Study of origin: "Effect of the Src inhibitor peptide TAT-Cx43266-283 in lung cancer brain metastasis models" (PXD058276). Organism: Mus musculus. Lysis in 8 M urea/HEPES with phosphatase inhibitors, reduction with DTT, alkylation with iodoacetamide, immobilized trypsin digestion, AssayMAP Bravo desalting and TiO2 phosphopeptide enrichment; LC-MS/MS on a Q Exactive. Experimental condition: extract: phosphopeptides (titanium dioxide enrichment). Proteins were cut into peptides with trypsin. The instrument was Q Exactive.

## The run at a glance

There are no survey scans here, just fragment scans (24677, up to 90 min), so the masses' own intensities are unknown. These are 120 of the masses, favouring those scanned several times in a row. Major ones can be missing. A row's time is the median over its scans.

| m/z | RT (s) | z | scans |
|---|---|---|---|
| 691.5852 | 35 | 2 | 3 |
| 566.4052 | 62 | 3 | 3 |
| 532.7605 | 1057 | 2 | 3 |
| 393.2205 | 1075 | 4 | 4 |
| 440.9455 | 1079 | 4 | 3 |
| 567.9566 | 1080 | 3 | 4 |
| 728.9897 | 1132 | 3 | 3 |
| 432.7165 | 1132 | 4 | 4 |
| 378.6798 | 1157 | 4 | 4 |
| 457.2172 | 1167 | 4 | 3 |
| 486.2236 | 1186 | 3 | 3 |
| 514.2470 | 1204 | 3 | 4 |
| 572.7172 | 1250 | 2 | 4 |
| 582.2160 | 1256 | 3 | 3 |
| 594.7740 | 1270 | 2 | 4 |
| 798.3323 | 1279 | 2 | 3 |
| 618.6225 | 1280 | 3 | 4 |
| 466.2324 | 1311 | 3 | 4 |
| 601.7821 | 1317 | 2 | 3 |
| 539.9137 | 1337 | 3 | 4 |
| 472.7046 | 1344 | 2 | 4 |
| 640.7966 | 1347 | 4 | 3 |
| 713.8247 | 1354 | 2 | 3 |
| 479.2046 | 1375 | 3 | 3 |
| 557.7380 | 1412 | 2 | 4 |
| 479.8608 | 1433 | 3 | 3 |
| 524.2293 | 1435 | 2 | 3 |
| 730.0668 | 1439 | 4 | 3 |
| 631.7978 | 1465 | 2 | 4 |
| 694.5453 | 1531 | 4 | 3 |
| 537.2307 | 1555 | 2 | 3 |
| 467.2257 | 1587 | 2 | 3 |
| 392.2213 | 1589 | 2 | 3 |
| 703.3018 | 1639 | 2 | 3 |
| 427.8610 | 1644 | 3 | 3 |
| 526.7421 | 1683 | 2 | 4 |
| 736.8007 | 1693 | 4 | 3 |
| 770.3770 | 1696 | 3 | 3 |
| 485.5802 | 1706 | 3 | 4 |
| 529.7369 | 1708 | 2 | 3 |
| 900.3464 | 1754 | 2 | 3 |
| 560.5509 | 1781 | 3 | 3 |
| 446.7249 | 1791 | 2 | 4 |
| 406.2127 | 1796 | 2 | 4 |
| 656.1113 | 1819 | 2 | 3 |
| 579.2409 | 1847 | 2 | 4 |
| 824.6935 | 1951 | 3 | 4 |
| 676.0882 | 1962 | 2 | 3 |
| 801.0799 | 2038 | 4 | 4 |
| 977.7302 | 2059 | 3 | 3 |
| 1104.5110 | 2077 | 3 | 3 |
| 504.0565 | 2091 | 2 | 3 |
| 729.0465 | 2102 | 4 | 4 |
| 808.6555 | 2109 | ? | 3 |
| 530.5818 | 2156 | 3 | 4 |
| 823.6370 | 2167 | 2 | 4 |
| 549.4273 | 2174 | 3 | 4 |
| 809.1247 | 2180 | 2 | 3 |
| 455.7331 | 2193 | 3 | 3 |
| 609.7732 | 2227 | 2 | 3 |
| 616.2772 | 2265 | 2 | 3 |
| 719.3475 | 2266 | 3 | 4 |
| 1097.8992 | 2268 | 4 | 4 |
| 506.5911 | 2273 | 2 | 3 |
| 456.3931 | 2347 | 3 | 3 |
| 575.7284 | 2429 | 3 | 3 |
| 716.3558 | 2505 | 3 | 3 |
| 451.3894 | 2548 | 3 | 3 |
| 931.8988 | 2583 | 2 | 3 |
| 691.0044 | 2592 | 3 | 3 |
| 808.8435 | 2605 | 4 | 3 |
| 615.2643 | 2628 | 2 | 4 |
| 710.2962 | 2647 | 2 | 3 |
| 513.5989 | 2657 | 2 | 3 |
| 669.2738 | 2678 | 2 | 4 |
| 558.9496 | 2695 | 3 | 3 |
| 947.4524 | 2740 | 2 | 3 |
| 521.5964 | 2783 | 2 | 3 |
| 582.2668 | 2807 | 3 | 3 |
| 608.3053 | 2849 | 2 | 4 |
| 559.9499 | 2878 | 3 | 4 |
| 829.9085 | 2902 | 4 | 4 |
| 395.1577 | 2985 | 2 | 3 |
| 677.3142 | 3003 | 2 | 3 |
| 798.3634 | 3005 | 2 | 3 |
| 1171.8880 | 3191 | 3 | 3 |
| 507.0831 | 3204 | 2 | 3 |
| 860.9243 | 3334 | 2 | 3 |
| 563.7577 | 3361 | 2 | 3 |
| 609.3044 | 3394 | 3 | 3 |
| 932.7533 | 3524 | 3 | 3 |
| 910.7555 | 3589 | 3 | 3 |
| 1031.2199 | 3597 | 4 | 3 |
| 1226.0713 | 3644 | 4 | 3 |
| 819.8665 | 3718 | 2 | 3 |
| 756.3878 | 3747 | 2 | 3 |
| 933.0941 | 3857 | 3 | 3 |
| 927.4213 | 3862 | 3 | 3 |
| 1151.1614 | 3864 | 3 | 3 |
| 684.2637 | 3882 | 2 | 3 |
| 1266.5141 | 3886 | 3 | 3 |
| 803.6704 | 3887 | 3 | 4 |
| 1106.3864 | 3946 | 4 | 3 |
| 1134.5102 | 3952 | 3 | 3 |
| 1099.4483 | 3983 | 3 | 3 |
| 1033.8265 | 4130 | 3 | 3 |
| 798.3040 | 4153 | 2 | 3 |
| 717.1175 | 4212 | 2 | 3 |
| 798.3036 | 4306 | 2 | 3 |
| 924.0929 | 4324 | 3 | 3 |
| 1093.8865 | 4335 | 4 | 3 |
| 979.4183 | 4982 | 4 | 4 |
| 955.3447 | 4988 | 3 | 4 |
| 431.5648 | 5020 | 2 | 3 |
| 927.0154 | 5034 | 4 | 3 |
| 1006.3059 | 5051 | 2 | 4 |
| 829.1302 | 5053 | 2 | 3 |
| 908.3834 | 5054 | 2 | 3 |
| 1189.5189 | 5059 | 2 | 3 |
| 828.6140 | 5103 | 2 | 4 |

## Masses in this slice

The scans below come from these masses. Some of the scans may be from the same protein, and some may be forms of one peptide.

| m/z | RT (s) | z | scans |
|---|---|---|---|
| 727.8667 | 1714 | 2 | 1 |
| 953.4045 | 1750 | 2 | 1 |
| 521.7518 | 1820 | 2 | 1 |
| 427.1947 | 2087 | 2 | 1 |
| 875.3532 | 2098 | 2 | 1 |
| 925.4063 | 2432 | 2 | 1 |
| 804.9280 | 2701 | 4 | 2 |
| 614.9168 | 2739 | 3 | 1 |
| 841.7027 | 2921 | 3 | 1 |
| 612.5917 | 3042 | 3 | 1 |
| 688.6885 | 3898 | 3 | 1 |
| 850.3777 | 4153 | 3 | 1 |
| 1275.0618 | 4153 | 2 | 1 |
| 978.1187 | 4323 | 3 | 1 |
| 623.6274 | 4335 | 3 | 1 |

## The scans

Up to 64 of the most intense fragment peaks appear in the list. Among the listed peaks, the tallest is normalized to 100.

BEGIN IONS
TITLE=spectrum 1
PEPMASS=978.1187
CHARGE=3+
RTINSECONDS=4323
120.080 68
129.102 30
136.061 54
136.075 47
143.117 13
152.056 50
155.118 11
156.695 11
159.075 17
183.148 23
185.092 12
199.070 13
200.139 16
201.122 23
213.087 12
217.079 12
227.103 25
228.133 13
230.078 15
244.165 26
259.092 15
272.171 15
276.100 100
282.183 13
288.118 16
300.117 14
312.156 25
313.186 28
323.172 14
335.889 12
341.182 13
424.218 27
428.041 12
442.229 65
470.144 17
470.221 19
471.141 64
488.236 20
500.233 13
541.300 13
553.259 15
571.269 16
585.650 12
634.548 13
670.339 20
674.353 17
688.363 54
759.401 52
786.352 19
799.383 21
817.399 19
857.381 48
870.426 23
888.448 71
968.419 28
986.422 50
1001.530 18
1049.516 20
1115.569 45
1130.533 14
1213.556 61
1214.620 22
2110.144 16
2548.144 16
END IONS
Best hit: TGESLTVESTDLNDSAVNIEAFVES(ph)PK
Assignment confidence: confident
Source protein: MKIAA3013 protein (Scaf11, Q6ZPE9)
Assignments:
imm. F: 120.08
y1-H2O: 129.10
b2: 159.08
internal LN-CO: 200.14
internal SL: 201.12
internal LN: 228.13
internal ND: 230.08
y2: 244.17
b3: 288.12
y3-H3PO4: 313.19
y4-H3PO4: 442.23
b5-H2O: 470.22
b5: 488.24
y5-H3PO4: 541.30
b6-H2O: 571.27
b7-H2O: 670.34
b7: 688.36
y7-H3PO4: 759.40
y6: 786.35
b8-H2O: 799.38
b8: 817.40
y7: 857.38
y8-H3PO4: 888.45
y8-H2O: 968.42
y8: 986.42
y9-H3PO4: 1001.53
y10-H3PO4: 1115.57
y10: 1213.56
y11-H3PO4: 1214.62

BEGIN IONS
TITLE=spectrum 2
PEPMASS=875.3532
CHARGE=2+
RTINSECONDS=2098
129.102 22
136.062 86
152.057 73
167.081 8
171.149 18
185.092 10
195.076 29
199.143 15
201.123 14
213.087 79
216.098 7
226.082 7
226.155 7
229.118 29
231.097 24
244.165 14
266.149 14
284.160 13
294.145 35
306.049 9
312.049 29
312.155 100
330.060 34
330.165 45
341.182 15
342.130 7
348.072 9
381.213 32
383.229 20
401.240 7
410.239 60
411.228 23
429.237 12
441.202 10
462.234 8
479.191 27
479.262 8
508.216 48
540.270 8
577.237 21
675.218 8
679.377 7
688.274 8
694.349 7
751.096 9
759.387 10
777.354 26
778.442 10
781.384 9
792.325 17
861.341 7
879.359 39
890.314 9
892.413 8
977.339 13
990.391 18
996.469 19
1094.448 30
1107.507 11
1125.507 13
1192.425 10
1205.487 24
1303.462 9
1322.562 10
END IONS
Best hit: ETVVESQSSQS(ph)PS(ph)PK
Assignment confidence: confident
Source protein: MKIAA3013 protein (Scaf11, Q6ZPE9)
Assignments:
y1-H2O: 129.10
internal VV-CO: 171.15
internal VV: 199.14
internal TV: 201.12
b2-H2O: 213.09
internal SQ: 216.10
y2-H2O: 226.16
internal VE: 229.12
b2: 231.10
y2: 244.17
b3-H2O: 312.16
b3: 330.17
a4: 401.24
y4-H3PO4: 410.24
b4-H2O: 411.23
b4: 429.24
y4: 508.22
b5-H2O: 540.27
y5-H3PO4: 577.24
y5: 675.22
y7-H3PO4: 792.33
y8-H3PO4: 879.36
y7: 890.31
y8: 977.34
y10-H3PO4: 1094.45
y10: 1192.43
y11-H2O: 1303.46
y12-H3PO4: 1322.56

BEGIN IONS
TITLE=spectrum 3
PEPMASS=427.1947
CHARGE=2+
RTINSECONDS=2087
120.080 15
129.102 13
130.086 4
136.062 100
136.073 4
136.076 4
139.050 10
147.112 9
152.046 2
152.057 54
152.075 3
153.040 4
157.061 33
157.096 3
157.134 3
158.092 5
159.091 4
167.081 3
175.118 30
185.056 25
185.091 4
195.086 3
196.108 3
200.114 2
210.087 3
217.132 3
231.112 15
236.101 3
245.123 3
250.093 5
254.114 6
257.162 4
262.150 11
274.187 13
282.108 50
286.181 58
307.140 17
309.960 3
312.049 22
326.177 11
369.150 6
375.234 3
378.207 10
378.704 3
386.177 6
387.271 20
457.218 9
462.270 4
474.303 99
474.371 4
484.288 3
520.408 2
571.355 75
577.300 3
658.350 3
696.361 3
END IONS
Best hit: S(ph)DPSIVR
Assignment confidence: confident
Source protein: Neuron-specific calcium-binding protein hippocalcin (Hpca, P84075) (or a close relative)
Assignments:
internal PS-CO: 157.10
y1-NH3: 158.09
internal PS-H2O: 167.08
y1: 175.12
b2-H3PO4: 185.06
internal PS: 185.09
y2-NH3: 257.16
y2: 274.19
b3-H3PO4: 282.11
y5²⁺: 286.18
precursor-H3PO4²⁺: 378.21
y3: 387.27
y4: 474.30
y5: 571.36

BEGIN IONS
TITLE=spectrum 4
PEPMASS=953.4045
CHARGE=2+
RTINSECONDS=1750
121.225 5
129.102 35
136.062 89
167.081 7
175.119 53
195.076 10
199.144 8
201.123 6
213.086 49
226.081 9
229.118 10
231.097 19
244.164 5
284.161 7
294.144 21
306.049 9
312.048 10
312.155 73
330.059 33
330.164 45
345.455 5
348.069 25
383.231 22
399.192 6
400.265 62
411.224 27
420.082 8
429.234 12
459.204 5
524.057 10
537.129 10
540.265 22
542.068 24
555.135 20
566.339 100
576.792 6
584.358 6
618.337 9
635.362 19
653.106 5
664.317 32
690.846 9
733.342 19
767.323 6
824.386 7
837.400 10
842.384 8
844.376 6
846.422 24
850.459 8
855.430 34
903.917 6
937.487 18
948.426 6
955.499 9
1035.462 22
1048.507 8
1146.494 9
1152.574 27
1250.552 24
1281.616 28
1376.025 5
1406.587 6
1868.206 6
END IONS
Against scan 2, the neutral mass is about 156.10 Da heavier. Shared peaks include scan 2's b2, b3 and b4. Shifted by that mass: scan 2's y2 to 400.27 (y3 here), y4 to 664.32 (y5 here).
Best hit: ETVVESQSSQS(ph)PS(ph)PKR
Assignment confidence: confident
Source protein: MKIAA3013 protein (Scaf11, Q6ZPE9)
Assignments:
y1: 175.12
internal VV: 199.14
internal TV: 201.12
b2-H2O: 213.09
internal VE: 229.12
b2: 231.10
b3-H2O: 312.16
b3: 330.16
y3: 400.27
b4-H2O: 411.22
b4: 429.23
b5-H2O: 540.27
y5-H3PO4: 566.34
y5: 664.32
y6-H3PO4: 733.34
b8-H2O: 842.38
y8-H3PO4: 948.43
y9-H3PO4: 1035.46
y11-H3PO4: 1250.55

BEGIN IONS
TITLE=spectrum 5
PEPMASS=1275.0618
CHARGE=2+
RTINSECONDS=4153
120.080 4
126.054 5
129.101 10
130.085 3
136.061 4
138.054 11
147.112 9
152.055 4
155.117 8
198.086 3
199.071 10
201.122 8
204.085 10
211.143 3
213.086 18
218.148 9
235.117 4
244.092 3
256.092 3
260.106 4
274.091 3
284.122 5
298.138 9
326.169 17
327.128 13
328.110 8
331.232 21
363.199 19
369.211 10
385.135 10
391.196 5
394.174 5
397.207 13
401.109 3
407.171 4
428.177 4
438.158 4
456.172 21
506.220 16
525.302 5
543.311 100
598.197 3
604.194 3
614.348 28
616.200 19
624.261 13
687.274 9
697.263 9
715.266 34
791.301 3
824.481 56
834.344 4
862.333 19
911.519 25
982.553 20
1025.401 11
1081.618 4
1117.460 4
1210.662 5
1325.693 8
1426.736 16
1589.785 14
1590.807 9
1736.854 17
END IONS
Best hit: AGS(ph)EEC(cam)VFYTDEVASPLAPDLAK
Assignment confidence: confident
Source protein: Protein MTSS 2 (Mtss2, Q6P9S0)
Assignments:
imm. F: 120.08
y1-H2O: 129.10
y1-NH3: 130.09
y1: 147.11
b3-H3PO4: 198.09
y2-NH3: 201.12
internal PL: 211.14
internal PD: 213.09
y2: 218.15
internal C(cam)V: 260.11
internal APD: 284.12
internal PDL: 326.17
b4-H3PO4: 327.13
y3: 331.23
internal ASPL: 369.21
internal LAPD: 397.21
internal C(cam)VF: 407.17
b5-H3PO4: 456.17
y5-H2O: 525.30
y5: 543.31
y6: 614.35
b6-H3PO4: 616.20
b7-H3PO4: 715.27
y8: 824.48
b8-H3PO4: 862.33
y9: 911.52
y10: 982.55
b9-H3PO4: 1025.40
y11: 1081.62
y12: 1210.66
y13: 1325.69
y14: 1426.74
y15: 1589.79
y16: 1736.85

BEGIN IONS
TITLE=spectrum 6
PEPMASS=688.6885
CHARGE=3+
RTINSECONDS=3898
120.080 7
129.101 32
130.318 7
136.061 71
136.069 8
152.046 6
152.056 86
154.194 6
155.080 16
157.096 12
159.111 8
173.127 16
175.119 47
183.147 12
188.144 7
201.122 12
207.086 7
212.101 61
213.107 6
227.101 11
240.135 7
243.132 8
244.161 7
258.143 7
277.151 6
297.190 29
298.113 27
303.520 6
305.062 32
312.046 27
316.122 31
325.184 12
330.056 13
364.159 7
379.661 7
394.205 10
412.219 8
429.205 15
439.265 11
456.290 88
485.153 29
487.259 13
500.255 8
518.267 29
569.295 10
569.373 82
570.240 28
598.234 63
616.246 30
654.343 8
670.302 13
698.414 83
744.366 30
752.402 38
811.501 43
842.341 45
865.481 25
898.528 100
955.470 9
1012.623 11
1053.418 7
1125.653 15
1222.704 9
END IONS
Best hit: HS(ph)PTLPEPGGLSLELPLAR
Assignment confidence: confident
Source protein: RNA-binding protein MEX3D (Mex3d, Q3UE17)
Assignments:
internal PG: 155.08
internal LS-CO: 173.13
y1: 175.12
internal LS: 201.12
b2-H3PO4: 207.09
internal PGG: 212.10
internal PE: 227.10
internal GLS-H2O: 240.14
internal LE: 243.13
internal GLS: 258.14
b2: 305.06
internal PGGL: 325.18
internal PGGLS: 412.22
y4-NH3: 439.27
y4: 456.29
b4-H2O: 485.15
b5-H3PO4: 518.27
y5: 569.37
b5-H2O: 598.23
b5: 616.25
y6: 698.41
b7-H3PO4: 744.37
y7: 811.50
b7: 842.34
y8: 898.53
y11: 1125.65
y12: 1222.70

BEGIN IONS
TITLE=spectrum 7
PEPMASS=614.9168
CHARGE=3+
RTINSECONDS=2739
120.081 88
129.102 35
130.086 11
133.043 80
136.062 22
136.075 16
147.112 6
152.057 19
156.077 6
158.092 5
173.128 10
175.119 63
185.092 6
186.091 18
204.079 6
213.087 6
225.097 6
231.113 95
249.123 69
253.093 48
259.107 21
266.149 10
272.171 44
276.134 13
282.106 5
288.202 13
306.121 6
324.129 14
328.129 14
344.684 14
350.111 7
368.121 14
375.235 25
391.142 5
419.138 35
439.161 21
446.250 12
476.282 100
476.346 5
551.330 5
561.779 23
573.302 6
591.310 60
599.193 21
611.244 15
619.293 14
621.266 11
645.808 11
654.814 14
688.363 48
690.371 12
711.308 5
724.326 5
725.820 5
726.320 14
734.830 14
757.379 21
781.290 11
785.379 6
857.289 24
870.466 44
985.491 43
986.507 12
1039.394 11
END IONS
Best hit: EFC(cam)ADHDIS(ph)PDTSLR
Assignment confidence: confident
Source protein: MKIAA3013 protein (Scaf11, Q6ZPE9)
Assignments:
imm. F: 120.08
imm. C(cam): 133.04
y1-NH3: 158.09
y1: 175.12
internal PD-CO: 185.09
internal PD: 213.09
internal DH-CO: 225.10
a2: 249.12
internal DH: 253.09
b2-H2O: 259.11
y2: 288.20
internal ADH: 324.13
y6²⁺: 344.68
internal DHD: 368.12
y3: 375.24
b3-H2O: 419.14
y4: 476.28
y10-H3PO4²⁺: 561.78
y5-H2O: 573.30
y5: 591.31
y11-H3PO4²⁺: 619.29
y12-H3PO4²⁺: 654.81
y6: 688.36
y13-H3PO4²⁺: 734.83
y7-H3PO4: 757.38
b7-H2O: 857.29
y8-H3PO4: 870.47
y9-H3PO4: 985.49

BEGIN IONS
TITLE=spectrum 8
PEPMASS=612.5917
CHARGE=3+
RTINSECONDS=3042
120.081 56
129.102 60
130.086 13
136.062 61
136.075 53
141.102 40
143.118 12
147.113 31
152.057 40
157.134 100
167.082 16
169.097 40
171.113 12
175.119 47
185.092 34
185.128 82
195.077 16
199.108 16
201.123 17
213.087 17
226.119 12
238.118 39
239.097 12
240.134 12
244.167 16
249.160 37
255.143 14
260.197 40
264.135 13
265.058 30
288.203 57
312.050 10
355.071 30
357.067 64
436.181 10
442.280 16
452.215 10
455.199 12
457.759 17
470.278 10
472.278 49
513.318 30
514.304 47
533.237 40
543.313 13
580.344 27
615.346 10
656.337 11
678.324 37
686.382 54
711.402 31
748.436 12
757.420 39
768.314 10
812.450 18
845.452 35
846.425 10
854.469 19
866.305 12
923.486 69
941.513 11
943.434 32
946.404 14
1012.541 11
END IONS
Best hit: SPS(ph)PPPDGS(ph)PAATPEIR
Assignment confidence: possible
Lower-ranked matches: S(ph)PS(ph)PPPDGSPAATPEIR, unlikely; S(ph)PSPPPDGS(ph)PAATPEIR, unlikely
Source protein: Myc box-dependent-interacting protein 1 (Bin1, O08539)
Assignments for the first candidate:
b2-H2O: 167.08
y1: 175.12
b2: 185.09
internal PAA: 240.13
y2: 288.20
y5: 615.35
y6: 686.38
y7: 757.42
y8: 854.47
y9-H3PO4: 923.49

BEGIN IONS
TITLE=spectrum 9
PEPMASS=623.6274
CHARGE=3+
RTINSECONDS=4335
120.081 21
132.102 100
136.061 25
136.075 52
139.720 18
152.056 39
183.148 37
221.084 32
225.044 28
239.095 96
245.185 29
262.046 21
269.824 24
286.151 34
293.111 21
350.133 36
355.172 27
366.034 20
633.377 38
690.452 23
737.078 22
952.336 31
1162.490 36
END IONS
Best hit: RES(ph)PESEGPIYEGLIL
Assignment confidence: likely
Lower-ranked matches: RESPES(ph)EGPIYEGLIL, unlikely
Source protein: Vacuolar protein sorting-associated protein 35 (Vps35, Q9EQH3)
Assignments for the first candidate:
y1: 132.10
imm. Y: 136.08
y2: 245.19
b2: 286.15
internal YEG: 350.13
b3-H3PO4: 355.17
b8: 952.34

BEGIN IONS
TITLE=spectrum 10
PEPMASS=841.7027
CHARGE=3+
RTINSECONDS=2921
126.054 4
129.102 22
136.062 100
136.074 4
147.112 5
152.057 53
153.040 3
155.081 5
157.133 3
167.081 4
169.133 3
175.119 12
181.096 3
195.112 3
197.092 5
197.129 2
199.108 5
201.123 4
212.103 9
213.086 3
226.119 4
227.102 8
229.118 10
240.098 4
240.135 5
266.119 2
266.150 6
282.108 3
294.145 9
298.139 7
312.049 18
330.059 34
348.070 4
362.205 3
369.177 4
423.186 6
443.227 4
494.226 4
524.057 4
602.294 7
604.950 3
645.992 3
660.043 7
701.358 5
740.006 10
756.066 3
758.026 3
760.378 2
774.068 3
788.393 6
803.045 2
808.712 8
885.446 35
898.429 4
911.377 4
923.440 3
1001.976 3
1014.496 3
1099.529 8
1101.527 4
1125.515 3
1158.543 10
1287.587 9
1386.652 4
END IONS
Best hit: (ac)-AT(ph)PEASGSGEKVEGSEPSVTYYR
Assignment confidence: confident
Source protein: Cytochrome b5 type B (Cyb5b, Q9CQX2)
Assignments:
imm. Y: 136.07
y1: 175.12
b2-H3PO4: 197.09
b3-H3PO4: 294.15
internal PEA: 298.14
b4-H3PO4: 423.19
y7²⁺: 443.23
b5-H3PO4: 494.23
y4: 602.29
y5: 701.36
y6: 788.39
y7: 885.45
b10-H3PO4: 911.38
y19²⁺: 1001.98
y8: 1014.50
y9: 1101.53
y10: 1158.54
y11: 1287.59
y12: 1386.65

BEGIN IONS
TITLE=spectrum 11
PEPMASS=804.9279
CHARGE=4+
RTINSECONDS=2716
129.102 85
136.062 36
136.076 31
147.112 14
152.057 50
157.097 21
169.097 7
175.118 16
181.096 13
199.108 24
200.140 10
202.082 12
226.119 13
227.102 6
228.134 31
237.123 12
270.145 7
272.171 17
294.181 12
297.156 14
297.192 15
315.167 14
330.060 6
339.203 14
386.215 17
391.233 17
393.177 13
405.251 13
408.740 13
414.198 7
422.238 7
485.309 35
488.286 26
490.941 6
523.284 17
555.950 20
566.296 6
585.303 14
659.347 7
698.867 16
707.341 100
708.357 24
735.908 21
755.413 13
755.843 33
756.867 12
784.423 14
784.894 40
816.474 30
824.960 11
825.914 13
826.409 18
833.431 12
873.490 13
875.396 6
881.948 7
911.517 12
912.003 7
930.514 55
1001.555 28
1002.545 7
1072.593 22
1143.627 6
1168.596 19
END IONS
Best hit: no peptide assigned

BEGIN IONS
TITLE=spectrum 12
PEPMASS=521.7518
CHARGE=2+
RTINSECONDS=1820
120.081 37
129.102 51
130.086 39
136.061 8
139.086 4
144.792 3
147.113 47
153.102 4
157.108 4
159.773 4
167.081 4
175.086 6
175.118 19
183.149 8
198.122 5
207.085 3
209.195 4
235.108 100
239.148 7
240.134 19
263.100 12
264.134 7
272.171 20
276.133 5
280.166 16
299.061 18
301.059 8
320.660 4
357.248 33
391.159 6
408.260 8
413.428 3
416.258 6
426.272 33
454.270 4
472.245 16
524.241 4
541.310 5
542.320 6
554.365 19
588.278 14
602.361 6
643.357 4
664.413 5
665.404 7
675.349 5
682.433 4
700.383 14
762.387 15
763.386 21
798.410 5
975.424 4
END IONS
Best hit: DFQKS(ph)PIK
Assignment confidence: confident
Source protein: BRCA1-A complex subunit RAP80 (Uimc1, Q5U5Q9)
Assignments:
imm. F: 120.08
y1-H2O: 129.10
y1-NH3: 130.09
y1: 147.11
a2: 235.11
b2: 263.10
internal FQ: 276.13
y3: 357.25
b3: 391.16
y4-H3PO4: 426.27
y4: 524.24
y5-H3PO4: 554.37
b5-H3PO4: 588.28
y6-H3PO4: 682.43
y6-H2O: 762.39
b7-H3PO4: 798.41

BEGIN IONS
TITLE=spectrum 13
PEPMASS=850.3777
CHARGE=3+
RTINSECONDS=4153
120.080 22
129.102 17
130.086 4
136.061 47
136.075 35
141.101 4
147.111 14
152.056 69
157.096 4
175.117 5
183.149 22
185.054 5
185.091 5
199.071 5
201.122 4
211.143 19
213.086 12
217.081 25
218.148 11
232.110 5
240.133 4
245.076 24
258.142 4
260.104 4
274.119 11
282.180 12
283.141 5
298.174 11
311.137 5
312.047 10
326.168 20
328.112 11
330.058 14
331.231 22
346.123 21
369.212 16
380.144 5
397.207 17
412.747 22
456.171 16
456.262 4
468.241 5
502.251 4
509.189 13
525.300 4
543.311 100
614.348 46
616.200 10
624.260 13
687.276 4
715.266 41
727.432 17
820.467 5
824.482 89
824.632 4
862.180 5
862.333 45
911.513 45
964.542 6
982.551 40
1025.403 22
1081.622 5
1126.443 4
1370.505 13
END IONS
Same neutral mass as scan 5, at another charge and at about the same time. Shared peaks include that scan's y2, y3, y5, y6, y8, y9, y10 and y11.
Best hit: AGS(ph)EEC(cam)VFYTDEVASPLAPDLAK
Assignment confidence: confident
Source protein: Protein MTSS 2 (Mtss2, Q6P9S0)
Assignments:
imm. F: 120.08
y1-H2O: 129.10
y1-NH3: 130.09
imm. Y: 136.08
y1: 147.11
internal SP-CO: 157.10
internal PL-CO: 183.15
internal SP: 185.09
internal TD-H2O: 199.07
y2-NH3: 201.12
internal PL: 211.14
internal PD: 213.09
internal TD: 217.08
y2: 218.15
internal C(cam)V-CO: 232.11
internal VAS-H2O: 240.13
internal DE: 245.08
internal VAS: 258.14
internal C(cam)V: 260.10
internal PLA: 282.18
internal FY-CO: 283.14
internal SPL: 298.17
internal FY: 311.14
internal PDL: 326.17
internal TDE-H2O: 328.11
y3: 331.23
internal TDE: 346.12
internal ASPL: 369.21
internal YTD: 380.14
internal LAPD: 397.21
y8²⁺: 412.75
b5-H3PO4: 456.17
y9²⁺: 456.26
y5-H2O: 525.30
y5: 543.31
y6: 614.35
b6-H3PO4: 616.20
b7-H3PO4: 715.27
y7: 727.43
y8: 824.48
b8-H3PO4: 862.33
y9: 911.51
y10-H2O: 964.54
y10: 982.55
b9-H3PO4: 1025.40
y11: 1081.62
b10-H3PO4: 1126.44
b12-H3PO4: 1370.51

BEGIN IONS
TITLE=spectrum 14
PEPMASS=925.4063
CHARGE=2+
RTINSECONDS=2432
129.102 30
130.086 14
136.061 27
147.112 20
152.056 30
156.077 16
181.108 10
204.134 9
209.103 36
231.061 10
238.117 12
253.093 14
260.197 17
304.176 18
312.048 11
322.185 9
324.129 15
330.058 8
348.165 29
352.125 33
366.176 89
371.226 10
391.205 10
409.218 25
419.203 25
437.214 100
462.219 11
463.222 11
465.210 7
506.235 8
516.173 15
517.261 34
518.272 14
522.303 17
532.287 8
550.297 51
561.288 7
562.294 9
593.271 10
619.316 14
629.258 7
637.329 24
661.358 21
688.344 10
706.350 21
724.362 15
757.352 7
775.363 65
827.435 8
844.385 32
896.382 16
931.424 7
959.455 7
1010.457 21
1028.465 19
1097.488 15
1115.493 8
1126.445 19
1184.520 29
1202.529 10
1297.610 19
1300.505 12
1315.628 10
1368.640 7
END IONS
Best hit: LDHALSSPSS(ph)PC(cam)EEIK
Assignment confidence: probable
Source protein: Phytanoyl-CoA hydroxylase-interacting protein-like (Phyhipl, Q8BGT8)
Assignments:
y1-H2O: 129.10
y1-NH3: 130.09
y1: 147.11
internal HA-CO: 181.11
internal HA: 209.10
internal DH: 253.09
y2: 260.20
internal HAL: 322.19
internal DHA: 324.13
b3-H2O: 348.17
b3: 366.18
y3-H2O: 371.23
a4: 409.22
b4-H2O: 419.20
b4: 437.21
internal PC(cam)EE: 516.17
a5: 522.30
b5-H2O: 532.29
b5: 550.30
b6-H2O: 619.32
internal PC(cam)EEI: 629.26
b6: 637.33
b7-H2O: 706.35
b7: 724.36
y6-H2O: 757.35
y6: 775.36
y7-H3PO4: 844.39
y8-H3PO4: 931.42
y9-H3PO4: 1028.47
y10-H3PO4: 1115.49
y9: 1126.45
y11-H3PO4: 1202.53
y11: 1300.51
y12-H3PO4: 1315.63

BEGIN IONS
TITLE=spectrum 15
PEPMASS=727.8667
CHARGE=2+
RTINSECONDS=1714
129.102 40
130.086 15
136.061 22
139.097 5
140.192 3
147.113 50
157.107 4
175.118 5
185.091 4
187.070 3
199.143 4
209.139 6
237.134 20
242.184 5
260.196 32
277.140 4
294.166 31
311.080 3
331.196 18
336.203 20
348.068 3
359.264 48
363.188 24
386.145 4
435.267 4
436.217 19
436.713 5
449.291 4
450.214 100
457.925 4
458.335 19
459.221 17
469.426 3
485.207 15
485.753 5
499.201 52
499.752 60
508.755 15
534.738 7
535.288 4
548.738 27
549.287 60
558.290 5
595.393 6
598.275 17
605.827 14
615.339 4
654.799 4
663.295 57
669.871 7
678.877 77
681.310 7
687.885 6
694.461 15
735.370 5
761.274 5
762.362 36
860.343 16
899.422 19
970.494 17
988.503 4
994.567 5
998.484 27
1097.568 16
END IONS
Best hit: RHS(ph)GQDVHVVLK
Assignment confidence: confident
Source protein: NSFL1 cofactor p47 (Nsfl1c, Q9CZ44)
Assignments:
y1-H2O: 129.10
y1-NH3: 130.09
y1: 147.11
internal VV: 199.14
internal VH-CO: 209.14
internal VH: 237.13
y2: 260.20
b2-NH3: 277.14
b2: 294.17
internal VHV: 336.20
y3: 359.26
b3-H3PO4: 363.19
b8-H3PO4²⁺: 450.21
y4: 458.34
b8²⁺: 499.20
b9-H3PO4²⁺: 499.75
b9²⁺: 548.74
b10-H3PO4²⁺: 549.29
y5: 595.39
b10²⁺: 598.28
b11-H3PO4²⁺: 605.83
b6-H3PO4: 663.30
precursor-H3PO4²⁺: 678.88
y6: 694.46
b6: 761.27
b7-H3PO4: 762.36
b7: 860.34
b8-H3PO4: 899.42
y9: 994.57
b9-H3PO4: 998.48
b10-H3PO4: 1097.57

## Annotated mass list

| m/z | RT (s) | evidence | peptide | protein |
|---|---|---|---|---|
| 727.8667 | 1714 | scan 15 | RHS(ph)GQDVHVVLK | Nsfl1c |
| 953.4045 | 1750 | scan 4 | ETVVESQSSQS(ph)PS(ph)PKR | Scaf11 |
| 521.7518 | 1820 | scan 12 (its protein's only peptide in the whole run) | DFQKS(ph)PIK | Uimc1 (rests on one peptide) |
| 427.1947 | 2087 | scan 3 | S(ph)DPSIVR | Hpca (or a close relative) |
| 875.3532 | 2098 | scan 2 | ETVVESQSSQS(ph)PS(ph)PK | Scaf11 |
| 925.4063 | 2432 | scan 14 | LDHALSSPSS(ph)PC(cam)EEIK | Phyhipl |
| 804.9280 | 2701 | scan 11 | no label | - |
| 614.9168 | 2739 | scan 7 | EFC(cam)ADHDIS(ph)PDTSLR | Scaf11 |
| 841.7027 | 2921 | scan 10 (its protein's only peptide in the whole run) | (ac)-AT(ph)PEASGSGEKVEGSEPSVTYYR | Cyb5b (rests on one peptide) |
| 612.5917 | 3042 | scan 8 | SPS(ph)PPPDGS(ph)PAATPEIR (site uncertain) | Bin1 |
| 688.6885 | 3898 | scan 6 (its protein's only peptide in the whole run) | HS(ph)PTLPEPGGLSLELPLAR | Mex3d (rests on one peptide) |
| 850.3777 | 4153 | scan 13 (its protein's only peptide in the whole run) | AGS(ph)EEC(cam)VFYTDEVASPLAPDLAK | Mtss2 (rests on one peptide) |
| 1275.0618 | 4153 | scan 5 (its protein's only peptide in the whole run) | AGS(ph)EEC(cam)VFYTDEVASPLAPDLAK | Mtss2 (rests on one peptide) |
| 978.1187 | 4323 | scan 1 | TGESLTVESTDLNDSAVNIEAFVES(ph)PK | Scaf11 |
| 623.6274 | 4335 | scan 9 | RES(ph)PESEGPIYEGLIL (site uncertain) | Vps35 |

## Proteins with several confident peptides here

- Scans 1, 2, 4 and 7: 4 peptides of MKIAA3013 protein (Scaf11, Q6ZPE9). These scans cover residues 517-531, 612-638 and 874-889 of its 1461 residues.